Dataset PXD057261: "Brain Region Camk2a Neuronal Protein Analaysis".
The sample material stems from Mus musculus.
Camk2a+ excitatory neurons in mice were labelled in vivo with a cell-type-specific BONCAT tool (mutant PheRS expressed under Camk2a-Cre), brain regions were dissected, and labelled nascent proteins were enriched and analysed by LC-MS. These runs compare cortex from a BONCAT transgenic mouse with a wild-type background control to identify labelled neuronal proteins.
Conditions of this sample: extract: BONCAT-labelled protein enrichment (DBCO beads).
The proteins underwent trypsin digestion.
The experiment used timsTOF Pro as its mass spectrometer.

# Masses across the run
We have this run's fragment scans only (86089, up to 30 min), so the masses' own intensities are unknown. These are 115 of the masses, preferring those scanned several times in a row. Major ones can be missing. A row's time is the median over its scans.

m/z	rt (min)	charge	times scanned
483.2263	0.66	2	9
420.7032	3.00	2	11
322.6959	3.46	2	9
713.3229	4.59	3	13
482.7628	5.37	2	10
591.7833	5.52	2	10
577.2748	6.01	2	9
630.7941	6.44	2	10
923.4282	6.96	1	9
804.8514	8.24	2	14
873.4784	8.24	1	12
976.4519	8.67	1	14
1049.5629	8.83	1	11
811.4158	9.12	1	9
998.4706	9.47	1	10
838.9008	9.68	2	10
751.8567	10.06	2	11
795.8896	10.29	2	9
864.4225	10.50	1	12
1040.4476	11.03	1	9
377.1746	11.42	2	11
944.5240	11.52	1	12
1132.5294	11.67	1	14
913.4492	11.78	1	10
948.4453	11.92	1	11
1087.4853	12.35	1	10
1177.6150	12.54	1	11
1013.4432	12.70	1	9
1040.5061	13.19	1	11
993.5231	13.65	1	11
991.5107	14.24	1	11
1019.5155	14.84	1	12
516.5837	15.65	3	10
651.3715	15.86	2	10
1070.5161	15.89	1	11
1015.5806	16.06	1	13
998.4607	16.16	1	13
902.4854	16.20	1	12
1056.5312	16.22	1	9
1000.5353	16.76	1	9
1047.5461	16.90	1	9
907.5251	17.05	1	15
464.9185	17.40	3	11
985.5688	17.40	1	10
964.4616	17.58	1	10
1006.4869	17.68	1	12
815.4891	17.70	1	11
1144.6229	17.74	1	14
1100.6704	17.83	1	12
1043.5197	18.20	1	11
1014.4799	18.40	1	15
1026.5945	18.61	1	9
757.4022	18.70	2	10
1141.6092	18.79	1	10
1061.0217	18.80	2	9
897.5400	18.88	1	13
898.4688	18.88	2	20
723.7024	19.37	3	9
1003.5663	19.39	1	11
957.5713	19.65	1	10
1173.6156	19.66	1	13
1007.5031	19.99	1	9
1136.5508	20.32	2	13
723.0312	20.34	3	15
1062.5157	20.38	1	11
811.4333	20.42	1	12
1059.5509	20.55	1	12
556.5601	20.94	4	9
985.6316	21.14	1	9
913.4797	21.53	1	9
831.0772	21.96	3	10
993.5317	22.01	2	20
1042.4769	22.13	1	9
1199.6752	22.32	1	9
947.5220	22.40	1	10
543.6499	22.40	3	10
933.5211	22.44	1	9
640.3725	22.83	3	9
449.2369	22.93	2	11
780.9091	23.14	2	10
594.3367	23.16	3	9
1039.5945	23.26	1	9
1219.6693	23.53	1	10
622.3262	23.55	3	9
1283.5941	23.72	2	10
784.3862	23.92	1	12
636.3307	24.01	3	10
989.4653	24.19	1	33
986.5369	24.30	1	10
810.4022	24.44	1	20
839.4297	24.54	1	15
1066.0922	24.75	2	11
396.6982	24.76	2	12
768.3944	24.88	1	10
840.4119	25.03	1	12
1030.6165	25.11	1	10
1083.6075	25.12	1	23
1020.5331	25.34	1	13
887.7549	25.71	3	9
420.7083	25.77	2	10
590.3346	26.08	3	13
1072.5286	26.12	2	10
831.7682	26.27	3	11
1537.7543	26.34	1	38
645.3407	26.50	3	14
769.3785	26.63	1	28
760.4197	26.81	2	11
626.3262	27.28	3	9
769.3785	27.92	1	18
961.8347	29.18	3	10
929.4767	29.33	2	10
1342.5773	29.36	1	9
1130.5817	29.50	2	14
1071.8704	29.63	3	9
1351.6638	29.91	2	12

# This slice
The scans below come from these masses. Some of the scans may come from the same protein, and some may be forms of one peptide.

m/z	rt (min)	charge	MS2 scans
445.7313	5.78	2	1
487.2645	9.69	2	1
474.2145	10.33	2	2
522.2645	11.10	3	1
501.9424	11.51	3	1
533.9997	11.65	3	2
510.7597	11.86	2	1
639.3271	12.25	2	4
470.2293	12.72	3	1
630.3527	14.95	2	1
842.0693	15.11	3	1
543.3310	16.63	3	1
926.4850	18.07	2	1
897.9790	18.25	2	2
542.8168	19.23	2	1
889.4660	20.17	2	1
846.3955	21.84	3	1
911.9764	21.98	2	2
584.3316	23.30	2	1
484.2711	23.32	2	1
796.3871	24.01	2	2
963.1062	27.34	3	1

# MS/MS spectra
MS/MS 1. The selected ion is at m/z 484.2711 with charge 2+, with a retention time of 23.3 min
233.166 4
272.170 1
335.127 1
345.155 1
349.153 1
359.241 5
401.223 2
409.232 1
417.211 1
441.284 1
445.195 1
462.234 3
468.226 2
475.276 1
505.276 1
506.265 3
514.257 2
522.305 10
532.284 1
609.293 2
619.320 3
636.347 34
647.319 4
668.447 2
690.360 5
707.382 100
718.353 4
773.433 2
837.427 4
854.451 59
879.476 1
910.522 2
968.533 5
Labelled peaks: 359.241 y3 +IAR, 522.305 y4 +Y, 636.347 y5 +N, 707.382 y6 +A, 854.451 y7 +F, 505.276 y4-NH3, 619.320 y5-NH3, 690.360 y6-NH3, 837.427 y7-NH3, 233.166 a2, 349.153 internal-ANY, 462.234 internal-ANYI
ID: IFANYIAR, 99%
Protein: Ras-related GTP-binding protein A (Rraga, Q80X95) (or a close relative)

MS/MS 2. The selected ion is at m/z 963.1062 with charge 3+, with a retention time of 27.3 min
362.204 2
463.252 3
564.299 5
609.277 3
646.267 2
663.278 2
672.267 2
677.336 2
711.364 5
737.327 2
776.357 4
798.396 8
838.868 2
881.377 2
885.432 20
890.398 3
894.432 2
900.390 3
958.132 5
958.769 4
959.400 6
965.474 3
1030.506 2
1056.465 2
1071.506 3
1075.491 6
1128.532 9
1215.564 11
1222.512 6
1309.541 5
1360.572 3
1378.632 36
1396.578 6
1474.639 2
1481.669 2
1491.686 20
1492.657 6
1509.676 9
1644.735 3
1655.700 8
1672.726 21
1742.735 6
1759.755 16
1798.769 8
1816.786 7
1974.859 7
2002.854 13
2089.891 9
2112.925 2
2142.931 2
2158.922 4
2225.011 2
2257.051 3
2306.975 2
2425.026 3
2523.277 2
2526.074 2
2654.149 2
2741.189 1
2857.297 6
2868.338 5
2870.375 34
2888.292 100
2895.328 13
Labelled peaks: 362.204 y4, 463.252 y5 +T, 564.299 y6 +T, 711.364 y7 +F, 798.396 y8 +S, 885.432 y9 +S, 1071.506 y10 +W, 1128.532 y11 +G, 1215.564 y12 +S, 1378.632 y13 +Y, 1056.465 y20²⁺, 2225.011 y21 +L, 663.278 b5, 776.357 b6 +L, 890.398 b7 +N, 1075.491 b9 +NA, 1222.512 b10 +M(+15.99), 1309.541 b11 +S, 1396.578 b12 +S, 1509.676 b13 +L, 1672.726 b14 +Y, 1759.755 b15 +S, 1816.786 b16 +G, 2002.854 b17 +W, 2089.891 b18 +S, 2425.026 b21 +SFT, 2526.074 b22 +T, 2654.149 b24 +GA, 2741.189 b25 +S, 646.267 b11-H2O²⁺, 1492.657 b13-NH3, 1655.700 b14-NH3, 1742.735 b15-NH3, 1798.769 b16-H2O, 900.390 b16-NH3²⁺, 2112.925 b19-CH4SO, 2158.922 b19-H2O, 2306.975 b20-NH3, 1481.669 a13, 1644.735 a14, 1974.859 a17
ID: REDDFLNNAM(+15.99)SSLYSGWSSFTTGASK, 99%
Protein: ADP-ribosylation factor GTPase-activating protein 1 (Arfgap1, Q9EPJ9)

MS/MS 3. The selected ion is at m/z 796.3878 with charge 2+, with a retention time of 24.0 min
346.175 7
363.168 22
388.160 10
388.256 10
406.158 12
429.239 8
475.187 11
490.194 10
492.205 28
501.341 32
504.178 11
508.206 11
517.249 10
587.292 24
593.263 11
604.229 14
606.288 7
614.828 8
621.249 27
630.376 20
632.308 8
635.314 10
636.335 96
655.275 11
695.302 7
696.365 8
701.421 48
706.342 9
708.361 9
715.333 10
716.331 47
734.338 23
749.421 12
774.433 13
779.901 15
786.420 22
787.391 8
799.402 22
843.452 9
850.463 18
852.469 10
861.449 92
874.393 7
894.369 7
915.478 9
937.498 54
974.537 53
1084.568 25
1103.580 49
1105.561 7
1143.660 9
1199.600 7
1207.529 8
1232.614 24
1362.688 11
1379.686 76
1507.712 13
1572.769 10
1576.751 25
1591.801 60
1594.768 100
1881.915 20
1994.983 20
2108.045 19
Labelled peaks: 636.335 y6, 749.421 y7 +I, 850.463 y8 +T, 937.498 y9 +S, 1084.568 y10 +F, 1199.600 y11 +D, 508.206 b5, 655.275 b6 +F, 490.194 b5-H2O, 787.391 precursor-H2O²⁺
ID: GSFTDFSTIPSSAFK, 90%
Protein: LHFPL tetraspan subfamily member 4 protein (Lhfpl4, Q5U4E0)

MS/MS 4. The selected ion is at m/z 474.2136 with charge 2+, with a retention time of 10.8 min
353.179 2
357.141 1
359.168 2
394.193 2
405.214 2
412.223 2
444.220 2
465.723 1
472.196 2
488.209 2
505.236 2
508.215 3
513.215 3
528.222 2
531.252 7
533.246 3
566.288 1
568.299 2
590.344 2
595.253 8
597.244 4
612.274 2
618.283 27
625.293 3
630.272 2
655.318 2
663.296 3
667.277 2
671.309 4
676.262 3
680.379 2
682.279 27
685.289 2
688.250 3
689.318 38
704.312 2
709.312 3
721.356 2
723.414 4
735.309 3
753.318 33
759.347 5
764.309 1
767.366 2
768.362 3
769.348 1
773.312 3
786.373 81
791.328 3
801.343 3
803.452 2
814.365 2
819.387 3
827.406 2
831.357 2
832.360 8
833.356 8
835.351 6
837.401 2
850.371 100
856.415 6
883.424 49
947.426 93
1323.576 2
Labelled peaks: 508.215 y4, 595.253 y5 +S, 682.279 y6 +S, 753.318 y7 +A, 850.371 y8 +P, 353.179 b4, 773.312 b8, 444.220 y4-CH4SO, 531.252 y5-CH4SO, 618.283 y6-CH4SO, 689.318 y7-CH4SO, 735.309 y7-H2O, 786.373 y8-CH4SO, 832.360 y8-H2O, 833.356 y8-NH3, 709.312 b8-CH4SO, 947.426 precursor
ID: PPASSM(+15.99)ADR, 99%
Protein: Synaptopodin (Synpo, Q8CC35)

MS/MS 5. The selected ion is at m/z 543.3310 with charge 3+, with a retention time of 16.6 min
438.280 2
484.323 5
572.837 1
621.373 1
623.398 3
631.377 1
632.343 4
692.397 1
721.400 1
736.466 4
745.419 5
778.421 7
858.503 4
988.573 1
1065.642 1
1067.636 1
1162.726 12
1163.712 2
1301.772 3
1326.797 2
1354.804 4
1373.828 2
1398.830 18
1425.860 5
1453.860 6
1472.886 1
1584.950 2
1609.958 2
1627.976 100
Labelled peaks: 484.323 y4, 1065.642 y10, 1162.726 y11 +P, 721.400 b7, 778.421 b8 +G, 988.573 b10 +PI, 572.837 b11²⁺ +R, 1354.804 b13 +PI, 1453.860 b14 +V, 623.398 y5-NH3, 1301.772 y12-NH3, 1398.830 y13-NH3, 1326.797 a13, 1627.976 precursor
ID: (+27.99)-IAPRPASGPIRPIVR, 75% / other, 25%
Protein: Large ribosomal subunit protein eL13 (Rpl13, P47963), if the peptide is right

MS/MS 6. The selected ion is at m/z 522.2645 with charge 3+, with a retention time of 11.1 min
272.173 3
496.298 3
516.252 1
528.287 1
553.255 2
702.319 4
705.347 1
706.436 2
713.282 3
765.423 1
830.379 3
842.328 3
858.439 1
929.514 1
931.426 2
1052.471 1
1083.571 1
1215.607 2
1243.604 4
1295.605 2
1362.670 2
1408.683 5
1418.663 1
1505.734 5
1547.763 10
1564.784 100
Labelled peaks: 553.255 y4, 713.282 y5 +C(+57.02), 842.328 y6 +E, 1052.471 y8 +PL, 1295.605 y10 +SR, 1408.683 y11 +L, 1083.571 b9, 1243.604 b10 +C(+57.02), 496.298 b4-NH3, 706.436 b6-NH3, 1215.607 a10, 1564.784 precursor
ID: RLSRPLEC(+57.02)AC(+57.02)FR, 99%
Protein: Ras-related GTP-binding protein A (Rraga, Q80X95)

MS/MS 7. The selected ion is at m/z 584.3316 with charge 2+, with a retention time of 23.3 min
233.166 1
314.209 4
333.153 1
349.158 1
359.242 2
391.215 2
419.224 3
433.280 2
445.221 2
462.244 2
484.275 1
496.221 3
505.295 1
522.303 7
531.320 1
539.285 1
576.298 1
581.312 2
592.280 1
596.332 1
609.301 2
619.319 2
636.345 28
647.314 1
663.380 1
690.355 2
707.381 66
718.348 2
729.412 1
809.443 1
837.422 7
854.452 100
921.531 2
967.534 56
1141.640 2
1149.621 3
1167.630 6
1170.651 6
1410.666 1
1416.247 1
Against scan 1, this peptide measures about 200.12 Da heavier. Shared peaks include that scan's y3, y4, y5, y6 and y7.
Labelled peaks: 359.242 y3 +IAR, 522.303 y4 +Y, 636.345 y5 +N, 707.381 y6 +A, 854.452 y7 +F, 967.534 y8 +I, 484.275 y8²⁺, 314.209 b3 +SII, 619.319 y5-NH3, 690.355 y6-NH3, 837.422 y7-NH3, 333.153 internal-FAN, 496.221 internal-FANY
ID: SIIFANYIAR, 99%
Protein: Ras-related GTP-binding protein A (Rraga, Q80X95) (or a close relative)

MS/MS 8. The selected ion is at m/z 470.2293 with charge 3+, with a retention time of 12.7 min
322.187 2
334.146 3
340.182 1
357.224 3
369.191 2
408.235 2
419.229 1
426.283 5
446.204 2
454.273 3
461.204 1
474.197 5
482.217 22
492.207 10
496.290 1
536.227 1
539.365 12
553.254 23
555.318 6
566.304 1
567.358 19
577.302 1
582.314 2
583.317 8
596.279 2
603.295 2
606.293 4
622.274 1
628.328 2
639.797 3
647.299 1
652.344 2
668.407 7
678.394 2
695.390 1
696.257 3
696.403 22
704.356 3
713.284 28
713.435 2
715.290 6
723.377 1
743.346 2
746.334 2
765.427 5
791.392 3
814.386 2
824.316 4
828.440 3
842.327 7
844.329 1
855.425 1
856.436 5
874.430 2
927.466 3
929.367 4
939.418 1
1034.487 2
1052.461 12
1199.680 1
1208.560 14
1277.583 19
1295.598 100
Relative to scan 6, this peptide measures about 156.11 Da lighter. Recurring here: scan 6's y4, y5, y6, y8 and y10. Shifted by that mass: that scan's b9 to 927.466 (b8 here).
Labelled peaks: 322.187 y2 +FR, 482.217 y3 +C(+57.02), 553.254 y4 +A, 713.284 y5 +C(+57.02), 842.327 y6 +E, 1052.461 y8 +PL, 1208.560 y9 +R, 1295.598 y10 +S, 357.224 b3 +LSR, 454.273 b4 +P, 567.358 b5 +L, 696.403 b6 +E, 856.436 b7 +C(+57.02), 927.466 b8 +A, 536.227 y4-NH3, 696.257 y5-NH3, 824.316 y6-H2O, 1277.583 y10-H2O, 678.394 b6-H2O, 426.283 a4, 539.365 a5, 668.407 a6, 828.440 a7, 474.197 internal-LEC(+57.02)A, 496.290 internal-RPLE
ID: LSRPLEC(+57.02)AC(+57.02)FR, 99%
Protein: Ras-related GTP-binding protein A (Rraga, Q80X95)

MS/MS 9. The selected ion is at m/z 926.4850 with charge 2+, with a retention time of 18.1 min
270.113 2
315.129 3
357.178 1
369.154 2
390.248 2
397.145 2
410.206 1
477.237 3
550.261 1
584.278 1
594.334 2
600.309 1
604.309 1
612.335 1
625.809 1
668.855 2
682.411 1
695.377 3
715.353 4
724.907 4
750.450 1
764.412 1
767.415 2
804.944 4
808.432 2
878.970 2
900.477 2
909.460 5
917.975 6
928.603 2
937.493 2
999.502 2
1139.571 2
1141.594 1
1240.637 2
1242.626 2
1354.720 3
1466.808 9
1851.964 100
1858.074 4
Labelled peaks: 477.237 y4, 1240.637 y11, 1466.808 y13 +LL, 804.944 y15²⁺ +AA, 315.129 b3 +ENA, 612.335 b6 +ALL, 937.493 y8-NH3, 668.855 y12-NH3²⁺, 724.907 y13-H2O²⁺, 695.377 b7-H2O, 917.975 precursor-NH3²⁺, 1851.964 precursor
ID: ENAALLTANGLH(+57.02)LSQSR, 35% / other, 65%
Protein: Synaptopodin (Synpo, Q8CC35), if the peptide is right

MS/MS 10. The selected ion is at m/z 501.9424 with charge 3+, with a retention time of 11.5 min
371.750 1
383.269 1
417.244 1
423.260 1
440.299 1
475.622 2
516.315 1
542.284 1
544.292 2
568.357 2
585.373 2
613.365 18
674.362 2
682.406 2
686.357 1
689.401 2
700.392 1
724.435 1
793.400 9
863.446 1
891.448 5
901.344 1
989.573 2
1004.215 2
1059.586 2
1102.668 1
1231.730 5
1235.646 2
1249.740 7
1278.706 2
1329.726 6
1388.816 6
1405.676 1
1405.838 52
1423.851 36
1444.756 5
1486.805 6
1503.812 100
Labelled peaks: 417.244 y3 +LER, 516.315 y4 +V, 613.365 y5 +P, 674.362 y11²⁺, 383.269 b3 +RLL, 440.299 b4 +G, 568.357 b5 +Q, 891.448 b7 +RS(+79.97), 544.292 b9²⁺ +PV, 1329.726 b11 +LE, 1249.740 y11-H3PO4, 1102.668 b10-H3PO4, 1231.730 b11-H3PO4, 1503.812 precursor
ID: RLLGQRS(+79.97)PVLER, 95%
Protein: Synaptopodin (Synpo, Q8CC35)

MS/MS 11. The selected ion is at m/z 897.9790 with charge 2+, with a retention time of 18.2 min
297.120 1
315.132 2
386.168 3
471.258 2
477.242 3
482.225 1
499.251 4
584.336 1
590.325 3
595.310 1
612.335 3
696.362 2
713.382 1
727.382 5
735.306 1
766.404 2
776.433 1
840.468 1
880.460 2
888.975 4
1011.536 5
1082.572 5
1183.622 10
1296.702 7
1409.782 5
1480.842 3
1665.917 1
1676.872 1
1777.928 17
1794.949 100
Labelled peaks: 477.242 y4, 590.325 y5 +L, 727.382 y6 +H, 840.468 y7 +L, 1011.536 y9 +NG, 1082.572 y10 +A, 1183.622 y11 +T, 1296.702 y12 +L, 1409.782 y13 +L, 776.433 y15²⁺ +AA, 1665.917 y16 +N, 315.132 b3 +ENA, 386.168 b4 +A, 499.251 b5 +L, 612.335 b6 +L, 713.382 b7 +T, 297.120 b3-H2O, 482.225 b5-NH3, 595.310 b6-NH3, 696.362 b7-NH3, 766.404 b8-H2O, 880.460 b9-H2O, 471.258 a5, 584.336 a6, 888.975 precursor-H2O²⁺, 1794.949 precursor
ID: ENAALLTANGLHLSQSR, 99%
Protein: Synaptopodin (Synpo, Q8CC35)

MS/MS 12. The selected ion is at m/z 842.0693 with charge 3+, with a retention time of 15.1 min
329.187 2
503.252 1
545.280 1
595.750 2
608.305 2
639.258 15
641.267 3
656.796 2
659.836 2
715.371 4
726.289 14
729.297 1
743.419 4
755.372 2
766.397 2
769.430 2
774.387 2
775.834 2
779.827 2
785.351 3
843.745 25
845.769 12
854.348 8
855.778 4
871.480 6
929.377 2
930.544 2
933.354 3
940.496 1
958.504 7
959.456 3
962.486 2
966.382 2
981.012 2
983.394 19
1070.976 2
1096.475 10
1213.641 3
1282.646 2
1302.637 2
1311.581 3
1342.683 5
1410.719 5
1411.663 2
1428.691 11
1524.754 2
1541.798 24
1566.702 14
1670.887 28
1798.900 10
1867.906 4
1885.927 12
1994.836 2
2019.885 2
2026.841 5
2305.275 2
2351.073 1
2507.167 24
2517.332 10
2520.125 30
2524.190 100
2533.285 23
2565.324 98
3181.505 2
Labelled peaks: 639.258 y5, 726.289 y6 +S, 854.348 y7 +Q, 983.394 y8 +E, 1096.475 y9 +I, 1311.581 y11 +SQ, 1566.702 y14 +PGT, 329.187 b3 +TAR, 743.419 b7, 871.480 b8 +Q, 958.504 b9 +S, 1213.641 b12 +PGT, 1541.798 b15 +SQI, 1798.900 b17 +EQ, 1885.927 b18 +S, 966.382 y8-NH3, 940.496 b9-H2O, 1282.646 b13-H2O, 1410.719 b14-H2O, 1524.754 b15-NH3, 1867.906 b18-H2O, 2524.190 precursor
ID: TARPFGIQSPGTSQIEQSPM(+15.99)M(+31.99)GR, 35% / other, 65%
Protein: Synaptopodin (Synpo, Q8CC35), if the peptide is right

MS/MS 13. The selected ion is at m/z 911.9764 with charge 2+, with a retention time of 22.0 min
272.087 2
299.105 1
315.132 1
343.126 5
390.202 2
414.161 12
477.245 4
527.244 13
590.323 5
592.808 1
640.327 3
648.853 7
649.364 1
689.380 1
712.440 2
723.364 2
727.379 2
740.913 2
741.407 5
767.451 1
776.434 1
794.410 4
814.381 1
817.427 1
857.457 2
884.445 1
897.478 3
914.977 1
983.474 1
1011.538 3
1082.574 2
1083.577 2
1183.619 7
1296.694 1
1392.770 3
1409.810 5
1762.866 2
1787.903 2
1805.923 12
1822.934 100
Compared with scan 11, the neutral mass is about 27.99 Da heavier. Shared peaks include scan 11's y5, y6, y9, y10, y11, y12, y13 and y15²⁺. Shifted by that mass: that scan's b3 to 343.126, b4 to 414.161, b5 to 527.244, b6 to 640.327.
Labelled peaks: 390.202 y3 +QSR, 477.245 y4 +S, 590.323 y5 +L, 727.379 y6 +H, 897.478 y8 +GL, 1011.538 y9 +N, 1082.574 y10 +A, 1183.619 y11 +T, 1296.694 y12 +L, 648.853 y12²⁺, 1409.810 y13 +L, 740.913 y14²⁺ +A, 776.434 y15²⁺ +A, 272.087 b2 +(+27.99)-EN, 343.126 b3 +A, 414.161 b4 +A, 527.244 b5 +L, 640.327 b6 +L, 983.474 b10, 1392.770 y13-NH3, 723.364 b7-H2O, 794.410 b8-H2O, 315.132 a3, 1822.934 precursor, 1083.577 y10 M+1
ID: (+27.99)-ENAALLTANGLHLSQSR, 90%
Protein: Synaptopodin (Synpo, Q8CC35)

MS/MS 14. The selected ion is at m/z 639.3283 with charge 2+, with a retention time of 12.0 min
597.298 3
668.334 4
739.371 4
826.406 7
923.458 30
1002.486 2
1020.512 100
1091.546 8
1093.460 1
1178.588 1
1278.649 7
Labelled peaks: 597.298 y5, 668.334 y6 +A, 739.371 y7 +A, 826.406 y8 +S, 923.458 y9 +P, 1020.512 y10 +P, 1091.546 y11 +A, 1178.588 y12 +S
ID: VSAPPSAASTFSR, 99%
Protein: Synaptopodin (Synpo, Q8CC35)

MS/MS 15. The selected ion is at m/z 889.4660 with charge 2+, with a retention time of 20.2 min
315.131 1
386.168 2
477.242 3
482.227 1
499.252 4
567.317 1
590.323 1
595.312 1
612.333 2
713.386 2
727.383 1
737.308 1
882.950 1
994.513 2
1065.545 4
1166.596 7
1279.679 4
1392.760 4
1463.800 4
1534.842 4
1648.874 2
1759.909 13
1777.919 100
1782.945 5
Compared with scan 11, the neutral mass is about 17.03 Da lighter. Recurring here: that scan's b3, b4, b5, b6, b7, y4, y5 and y6. Moved by the same mass: that scan's y9 to 994.513, y10 to 1065.545, y11 to 1166.596, y12 to 1279.679, y13 to 1392.760.
Labelled peaks: 477.242 y4, 590.323 y5 +L, 727.383 y6 +H, 994.513 y9 +N(-17.03)GL, 1065.545 y10 +A, 1166.596 y11 +T, 1279.679 y12 +L, 1392.760 y13 +L, 1463.800 y14 +A, 1534.842 y15 +A, 1648.874 y16 +N, 315.131 b3 +ENA, 386.168 b4 +A, 499.252 b5 +L, 612.333 b6 +L, 713.386 b7 +T, 482.227 b5-NH3, 595.312 b6-NH3, 1777.919 precursor
ID: ENAALLTAN(-17.03)GLHLSQSR, 70% / other, 30%
Protein: Synaptopodin (Synpo, Q8CC35), if the peptide is right

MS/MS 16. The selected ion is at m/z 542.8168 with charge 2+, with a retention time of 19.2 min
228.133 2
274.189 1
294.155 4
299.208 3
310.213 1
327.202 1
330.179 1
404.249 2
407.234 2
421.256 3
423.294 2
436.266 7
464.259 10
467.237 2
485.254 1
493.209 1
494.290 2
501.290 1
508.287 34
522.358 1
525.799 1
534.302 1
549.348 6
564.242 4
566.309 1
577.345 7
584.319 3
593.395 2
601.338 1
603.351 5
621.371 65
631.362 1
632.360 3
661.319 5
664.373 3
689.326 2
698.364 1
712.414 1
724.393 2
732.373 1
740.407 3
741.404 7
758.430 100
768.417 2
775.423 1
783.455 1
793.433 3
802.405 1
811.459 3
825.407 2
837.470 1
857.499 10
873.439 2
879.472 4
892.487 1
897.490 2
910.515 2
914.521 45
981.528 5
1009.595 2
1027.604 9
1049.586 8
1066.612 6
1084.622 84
Labelled peaks: 274.189 y2 +VR, 421.256 y3 +F, 508.287 y4 +S, 621.371 y5 +L, 758.430 y6 +H, 857.499 y7 +V, 914.521 y8 +G, 1027.604 y9 +L, 228.133 b3 +GLG, 327.202 b4 +V, 464.259 b5 +H, 577.345 b6 +L, 664.373 b7 +S, 910.515 b9 +FV, 741.404 y6-NH3, 897.490 y8-NH3, 1009.595 y9-H2O, 793.433 b8-H2O, 299.208 a4, 436.266 a5, 549.348 a6, 534.302 precursor-NH3²⁺, 1084.622 precursor, 294.155 internal-GVH, 485.254 internal-HLSF
ID: GLGVHLSFVR, 99%
Protein: ADP-ribosylation factor GTPase-activating protein 1 (Arfgap1, Q9EPJ9)

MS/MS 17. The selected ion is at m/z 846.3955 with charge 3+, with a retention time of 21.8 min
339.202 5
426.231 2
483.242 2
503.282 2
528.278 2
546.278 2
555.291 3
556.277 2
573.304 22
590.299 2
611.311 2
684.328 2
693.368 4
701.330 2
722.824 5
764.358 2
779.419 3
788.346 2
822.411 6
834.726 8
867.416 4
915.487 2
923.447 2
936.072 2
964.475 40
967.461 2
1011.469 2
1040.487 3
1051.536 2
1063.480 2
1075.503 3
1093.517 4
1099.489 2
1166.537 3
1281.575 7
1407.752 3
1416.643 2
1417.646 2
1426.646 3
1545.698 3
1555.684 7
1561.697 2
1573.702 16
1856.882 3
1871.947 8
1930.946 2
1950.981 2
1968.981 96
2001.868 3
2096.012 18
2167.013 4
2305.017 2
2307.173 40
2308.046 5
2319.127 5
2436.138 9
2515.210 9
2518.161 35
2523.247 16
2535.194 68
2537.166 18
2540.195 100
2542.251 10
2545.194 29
Labelled peaks: 503.282 y4, 867.416 y7 +SW(+3.99)S, 964.475 y8 +P, 1093.517 y9 +E, 693.368 b5, 822.411 b6 +E, 923.447 b7 +T, 1051.536 b8 +Q, 1166.537 b9 +D, 1281.575 b10 +D, 722.824 b11²⁺ +Y, 1573.702 b12 +E, 1075.503 y9-H2O, 1426.646 b11-H2O, 1555.684 b12-H2O
ID: FREFLETQDDYEPSW(+3.99)SLQDK, 85% / other, 15%
Protein: ADP-ribosylation factor GTPase-activating protein 1 (Arfgap1, Q9EPJ9)

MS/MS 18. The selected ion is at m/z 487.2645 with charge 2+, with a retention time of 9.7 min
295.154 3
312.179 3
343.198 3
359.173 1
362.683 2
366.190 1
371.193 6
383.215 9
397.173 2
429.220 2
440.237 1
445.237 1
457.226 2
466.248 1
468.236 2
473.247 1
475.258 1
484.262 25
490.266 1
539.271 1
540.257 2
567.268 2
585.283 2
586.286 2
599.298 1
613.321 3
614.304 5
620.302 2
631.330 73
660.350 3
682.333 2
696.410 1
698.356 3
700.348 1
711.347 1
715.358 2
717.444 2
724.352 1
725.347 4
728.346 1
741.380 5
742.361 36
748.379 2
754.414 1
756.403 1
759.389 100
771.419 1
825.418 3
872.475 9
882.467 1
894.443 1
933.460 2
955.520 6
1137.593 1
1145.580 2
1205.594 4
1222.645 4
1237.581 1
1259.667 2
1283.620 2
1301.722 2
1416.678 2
Labelled peaks: 312.179 y2 +HR, 383.215 y3 +A, 484.262 y4 +T, 631.330 y5 +F, 759.389 y6 +Q, 872.475 y7 +L, 343.198 b3 +TLQ, 490.266 b4 +F, 295.154 y2-NH3, 366.190 y3-NH3, 466.248 y4-H2O, 613.321 y5-H2O, 614.304 y5-NH3, 741.380 y6-H2O, 742.361 y6-NH3, 371.193 y6-H2O²⁺
ID: TLQFTAHR, 99%
Protein: ADP-ribosylation factor GTPase-activating protein 1 (Arfgap1, Q9EPJ9)

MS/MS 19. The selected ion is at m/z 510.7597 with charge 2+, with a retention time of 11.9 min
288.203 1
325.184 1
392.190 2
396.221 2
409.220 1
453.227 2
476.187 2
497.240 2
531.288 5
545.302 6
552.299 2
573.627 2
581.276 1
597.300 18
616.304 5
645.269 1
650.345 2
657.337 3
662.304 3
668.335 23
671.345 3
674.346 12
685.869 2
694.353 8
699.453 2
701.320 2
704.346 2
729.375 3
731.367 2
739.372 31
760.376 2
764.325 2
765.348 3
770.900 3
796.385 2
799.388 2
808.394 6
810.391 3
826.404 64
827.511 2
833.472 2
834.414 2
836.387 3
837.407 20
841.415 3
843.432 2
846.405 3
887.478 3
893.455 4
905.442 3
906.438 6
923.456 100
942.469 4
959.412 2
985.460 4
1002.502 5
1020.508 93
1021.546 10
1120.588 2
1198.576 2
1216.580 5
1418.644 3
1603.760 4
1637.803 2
Against scan 14, this peptide measures about 257.14 Da lighter. Shared peaks include scan 14's y5, y6, y7, y8 and y9.
Labelled peaks: 409.220 y3 +FSR, 597.300 y5 +ST, 668.335 y6 +A, 739.372 y7 +A, 826.404 y8 +S, 923.456 y9 +P, 846.405 b9, 392.190 y3-NH3, 808.394 y8-H2O, 905.442 y9-H2O, 906.438 y9-NH3, 453.227 y9-H2O²⁺, 1020.508 precursor
ID: PPSAASTFSR, 99%
Protein: Synaptopodin (Synpo, Q8CC35)

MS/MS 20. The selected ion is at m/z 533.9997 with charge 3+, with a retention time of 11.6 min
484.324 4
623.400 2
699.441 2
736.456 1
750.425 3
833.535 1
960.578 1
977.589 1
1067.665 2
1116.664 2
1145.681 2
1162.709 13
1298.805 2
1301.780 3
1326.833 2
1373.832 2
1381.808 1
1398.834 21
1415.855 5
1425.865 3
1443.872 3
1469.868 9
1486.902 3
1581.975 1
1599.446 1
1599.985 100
Labelled peaks: 484.324 y4, 1162.709 y11, 1415.855 y13 +PR, 1486.902 y14 +A, 750.425 b8, 960.578 b10 +PI, 1116.664 b11 +R, 1425.865 b14 +PIV, 623.400 y5-NH3, 833.535 y7-NH3, 977.589 y9-NH3, 1145.681 y11-NH3, 1301.780 y12-NH3, 1398.834 y13-NH3, 699.441 y13-H2O²⁺, 1469.868 y14-NH3, 1599.985 precursor
ID: IAPRPASGPIRPIVR, 99%
Protein: Large ribosomal subunit protein eL13 (Rpl13, P47963)

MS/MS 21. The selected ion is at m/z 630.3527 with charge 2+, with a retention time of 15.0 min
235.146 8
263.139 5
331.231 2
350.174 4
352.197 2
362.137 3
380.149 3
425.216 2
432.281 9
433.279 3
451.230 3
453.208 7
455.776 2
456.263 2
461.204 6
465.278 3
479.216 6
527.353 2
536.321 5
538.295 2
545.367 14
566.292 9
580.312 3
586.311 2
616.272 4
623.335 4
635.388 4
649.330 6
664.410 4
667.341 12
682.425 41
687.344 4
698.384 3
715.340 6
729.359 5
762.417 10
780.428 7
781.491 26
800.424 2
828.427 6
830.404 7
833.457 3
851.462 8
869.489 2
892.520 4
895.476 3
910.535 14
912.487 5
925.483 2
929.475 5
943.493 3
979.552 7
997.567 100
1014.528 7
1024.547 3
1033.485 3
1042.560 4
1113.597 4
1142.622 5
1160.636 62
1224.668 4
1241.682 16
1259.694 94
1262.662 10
Labelled peaks: 331.231 y3 +LAK, 432.281 y4 +T, 545.367 y5 +L, 682.425 y6 +H, 781.491 y7 +V, 910.535 y8 +E, 455.776 y8²⁺, 997.567 y9 +S, 1160.636 y10 +Y, 263.139 b2 +VY, 350.174 b3 +S, 479.216 b4 +E, 715.340 b6 +VH, 828.427 b7 +L, 929.475 b8 +T, 1042.560 b9 +L, 1113.597 b10 +A, 527.353 y5-H2O, 664.410 y6-H2O, 892.520 y8-H2O, 979.552 y9-H2O, 1142.622 y10-H2O, 461.204 b4-H2O, 1024.547 b9-H2O, 235.146 a2, 687.344 a6, 1259.694 precursor, 352.197 internal-HLT, 362.137 internal-YSE-H2O, 380.149 internal-YSE, 453.208 internal-SEVH
ID: VYSEVHLTLAK, 99%
Protein: Synaptopodin (Synpo, Q8CC35)

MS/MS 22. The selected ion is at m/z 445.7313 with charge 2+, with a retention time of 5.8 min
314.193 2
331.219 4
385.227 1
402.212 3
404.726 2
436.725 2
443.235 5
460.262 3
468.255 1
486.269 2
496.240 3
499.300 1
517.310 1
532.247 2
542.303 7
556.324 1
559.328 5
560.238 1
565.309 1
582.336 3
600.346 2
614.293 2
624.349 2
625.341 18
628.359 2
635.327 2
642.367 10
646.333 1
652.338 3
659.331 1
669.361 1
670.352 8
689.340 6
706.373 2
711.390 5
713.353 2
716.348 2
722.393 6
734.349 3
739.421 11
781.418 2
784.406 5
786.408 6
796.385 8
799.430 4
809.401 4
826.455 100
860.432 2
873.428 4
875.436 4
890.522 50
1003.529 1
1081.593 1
Labelled peaks: 331.219 y2 +RR, 460.262 y3 +E, 559.328 y4 +V, 706.373 y5 +M(+15.99), 402.212 y6²⁺ +P, 560.238 b5, 314.193 y2-NH3, 443.235 y3-NH3, 542.303 y4-NH3, 642.367 y5-CH4SO, 689.340 y5-NH3, 739.421 y6-CH4SO, 496.240 b5-CH4SO, 652.338 b6-CH4SO, 436.725 precursor-H2O²⁺
ID: SPM(+15.99)VERR, 90%
Protein: Synaptopodin (Synpo, Q8CC35)

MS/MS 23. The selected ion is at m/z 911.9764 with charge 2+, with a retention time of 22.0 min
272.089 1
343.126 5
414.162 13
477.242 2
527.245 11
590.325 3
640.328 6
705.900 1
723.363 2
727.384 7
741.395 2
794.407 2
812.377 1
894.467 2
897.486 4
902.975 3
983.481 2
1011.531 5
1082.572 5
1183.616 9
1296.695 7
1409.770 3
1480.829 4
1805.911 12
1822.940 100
Same precursor as scan 13 and at about the same time. Recurring here: scan 13's y4, y5, y6, y8, y9, y10, y11 and y12.
Labelled peaks: 477.242 y4, 590.325 y5 +L, 727.384 y6 +H, 897.486 y8 +GL, 1011.531 y9 +N, 1082.572 y10 +A, 1183.616 y11 +T, 1296.695 y12 +L, 1409.770 y13 +L, 1480.829 y14 +A, 272.089 b2 +(+27.99)-EN, 343.126 b3 +A, 414.162 b4 +A, 527.245 b5 +L, 640.328 b6 +L, 983.481 b10, 723.363 b7-H2O, 794.407 b8-H2O, 902.975 precursor-H2O²⁺, 1822.940 precursor
ID: (+27.99)-ENAALLTANGLHLSQSR, 90%
Protein: Synaptopodin (Synpo, Q8CC35)

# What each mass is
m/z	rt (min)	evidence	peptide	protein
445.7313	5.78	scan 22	SPM(+15.99)VERR	Synpo
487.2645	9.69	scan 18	TLQFTAHR	Arfgap1
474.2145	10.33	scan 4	PPASSM(+15.99)ADR	Synpo
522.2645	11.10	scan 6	RLSRPLEC(+57.02)AC(+57.02)FR	Rraga
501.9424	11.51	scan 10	RLLGQRS(+79.97)PVLER	Synpo
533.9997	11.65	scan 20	IAPRPASGPIRPIVR	Rpl13
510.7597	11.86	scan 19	PPSAASTFSR	Synpo
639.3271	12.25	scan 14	VSAPPSAASTFSR	Synpo
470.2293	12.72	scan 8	LSRPLEC(+57.02)AC(+57.02)FR	Rraga
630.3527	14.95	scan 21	VYSEVHLTLAK	Synpo
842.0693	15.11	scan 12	TARPFGIQSPGTSQIEQSPM(+15.99)M(+31.99)GR (only a guess)	Synpo, if the peptide is right
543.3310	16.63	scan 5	(+27.99)-IAPRPASGPIRPIVR (uncertain)	Rpl13, if the peptide is right
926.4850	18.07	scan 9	ENAALLTANGLH(+57.02)LSQSR (only a guess)	Synpo, if the peptide is right
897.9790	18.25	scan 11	ENAALLTANGLHLSQSR	Synpo
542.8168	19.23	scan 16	GLGVHLSFVR	Arfgap1
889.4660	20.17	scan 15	ENAALLTAN(-17.03)GLHLSQSR (uncertain)	Synpo, if the peptide is right
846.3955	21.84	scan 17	FREFLETQDDYEPSW(+3.99)SLQDK	Arfgap1
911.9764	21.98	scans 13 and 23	(+27.99)-ENAALLTANGLHLSQSR	Synpo
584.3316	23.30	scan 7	SIIFANYIAR	Rraga (or a close relative)
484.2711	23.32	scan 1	IFANYIAR	Rraga (or a close relative)
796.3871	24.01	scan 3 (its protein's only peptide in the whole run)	GSFTDFSTIPSSAFK	Lhfpl4 (rests on one peptide)
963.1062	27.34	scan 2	REDDFLNNAM(+15.99)SSLYSGWSSFTTGASK	Arfgap1

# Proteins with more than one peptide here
- Scans 1, 6, 7 and 8: 4 peptides of Ras-related GTP-binding protein A (Rraga, Q80X95). These scans cover residues 25-34 and 150-161 of its 313 residues. 2 of the peptides could also come from a close relative.
- Scans 2, 16, 17 and 18: 4 peptides of ADP-ribosylation factor GTPase-activating protein 1 (Arfgap1, Q9EPJ9). These scans cover residues 51-60, 83-102, 141-148 and 195-220 of its 414 residues.
- Scans 4, 10, 11, 13, 14, 19, 21, 22 and 23: 7 peptides of Synaptopodin (Synpo, Q8CC35). These scans cover residues 271-287, 392-404, 453-463, 503-511 and 523-540 of its 929 residues. Scans 9, 12 and 15 may belong here too.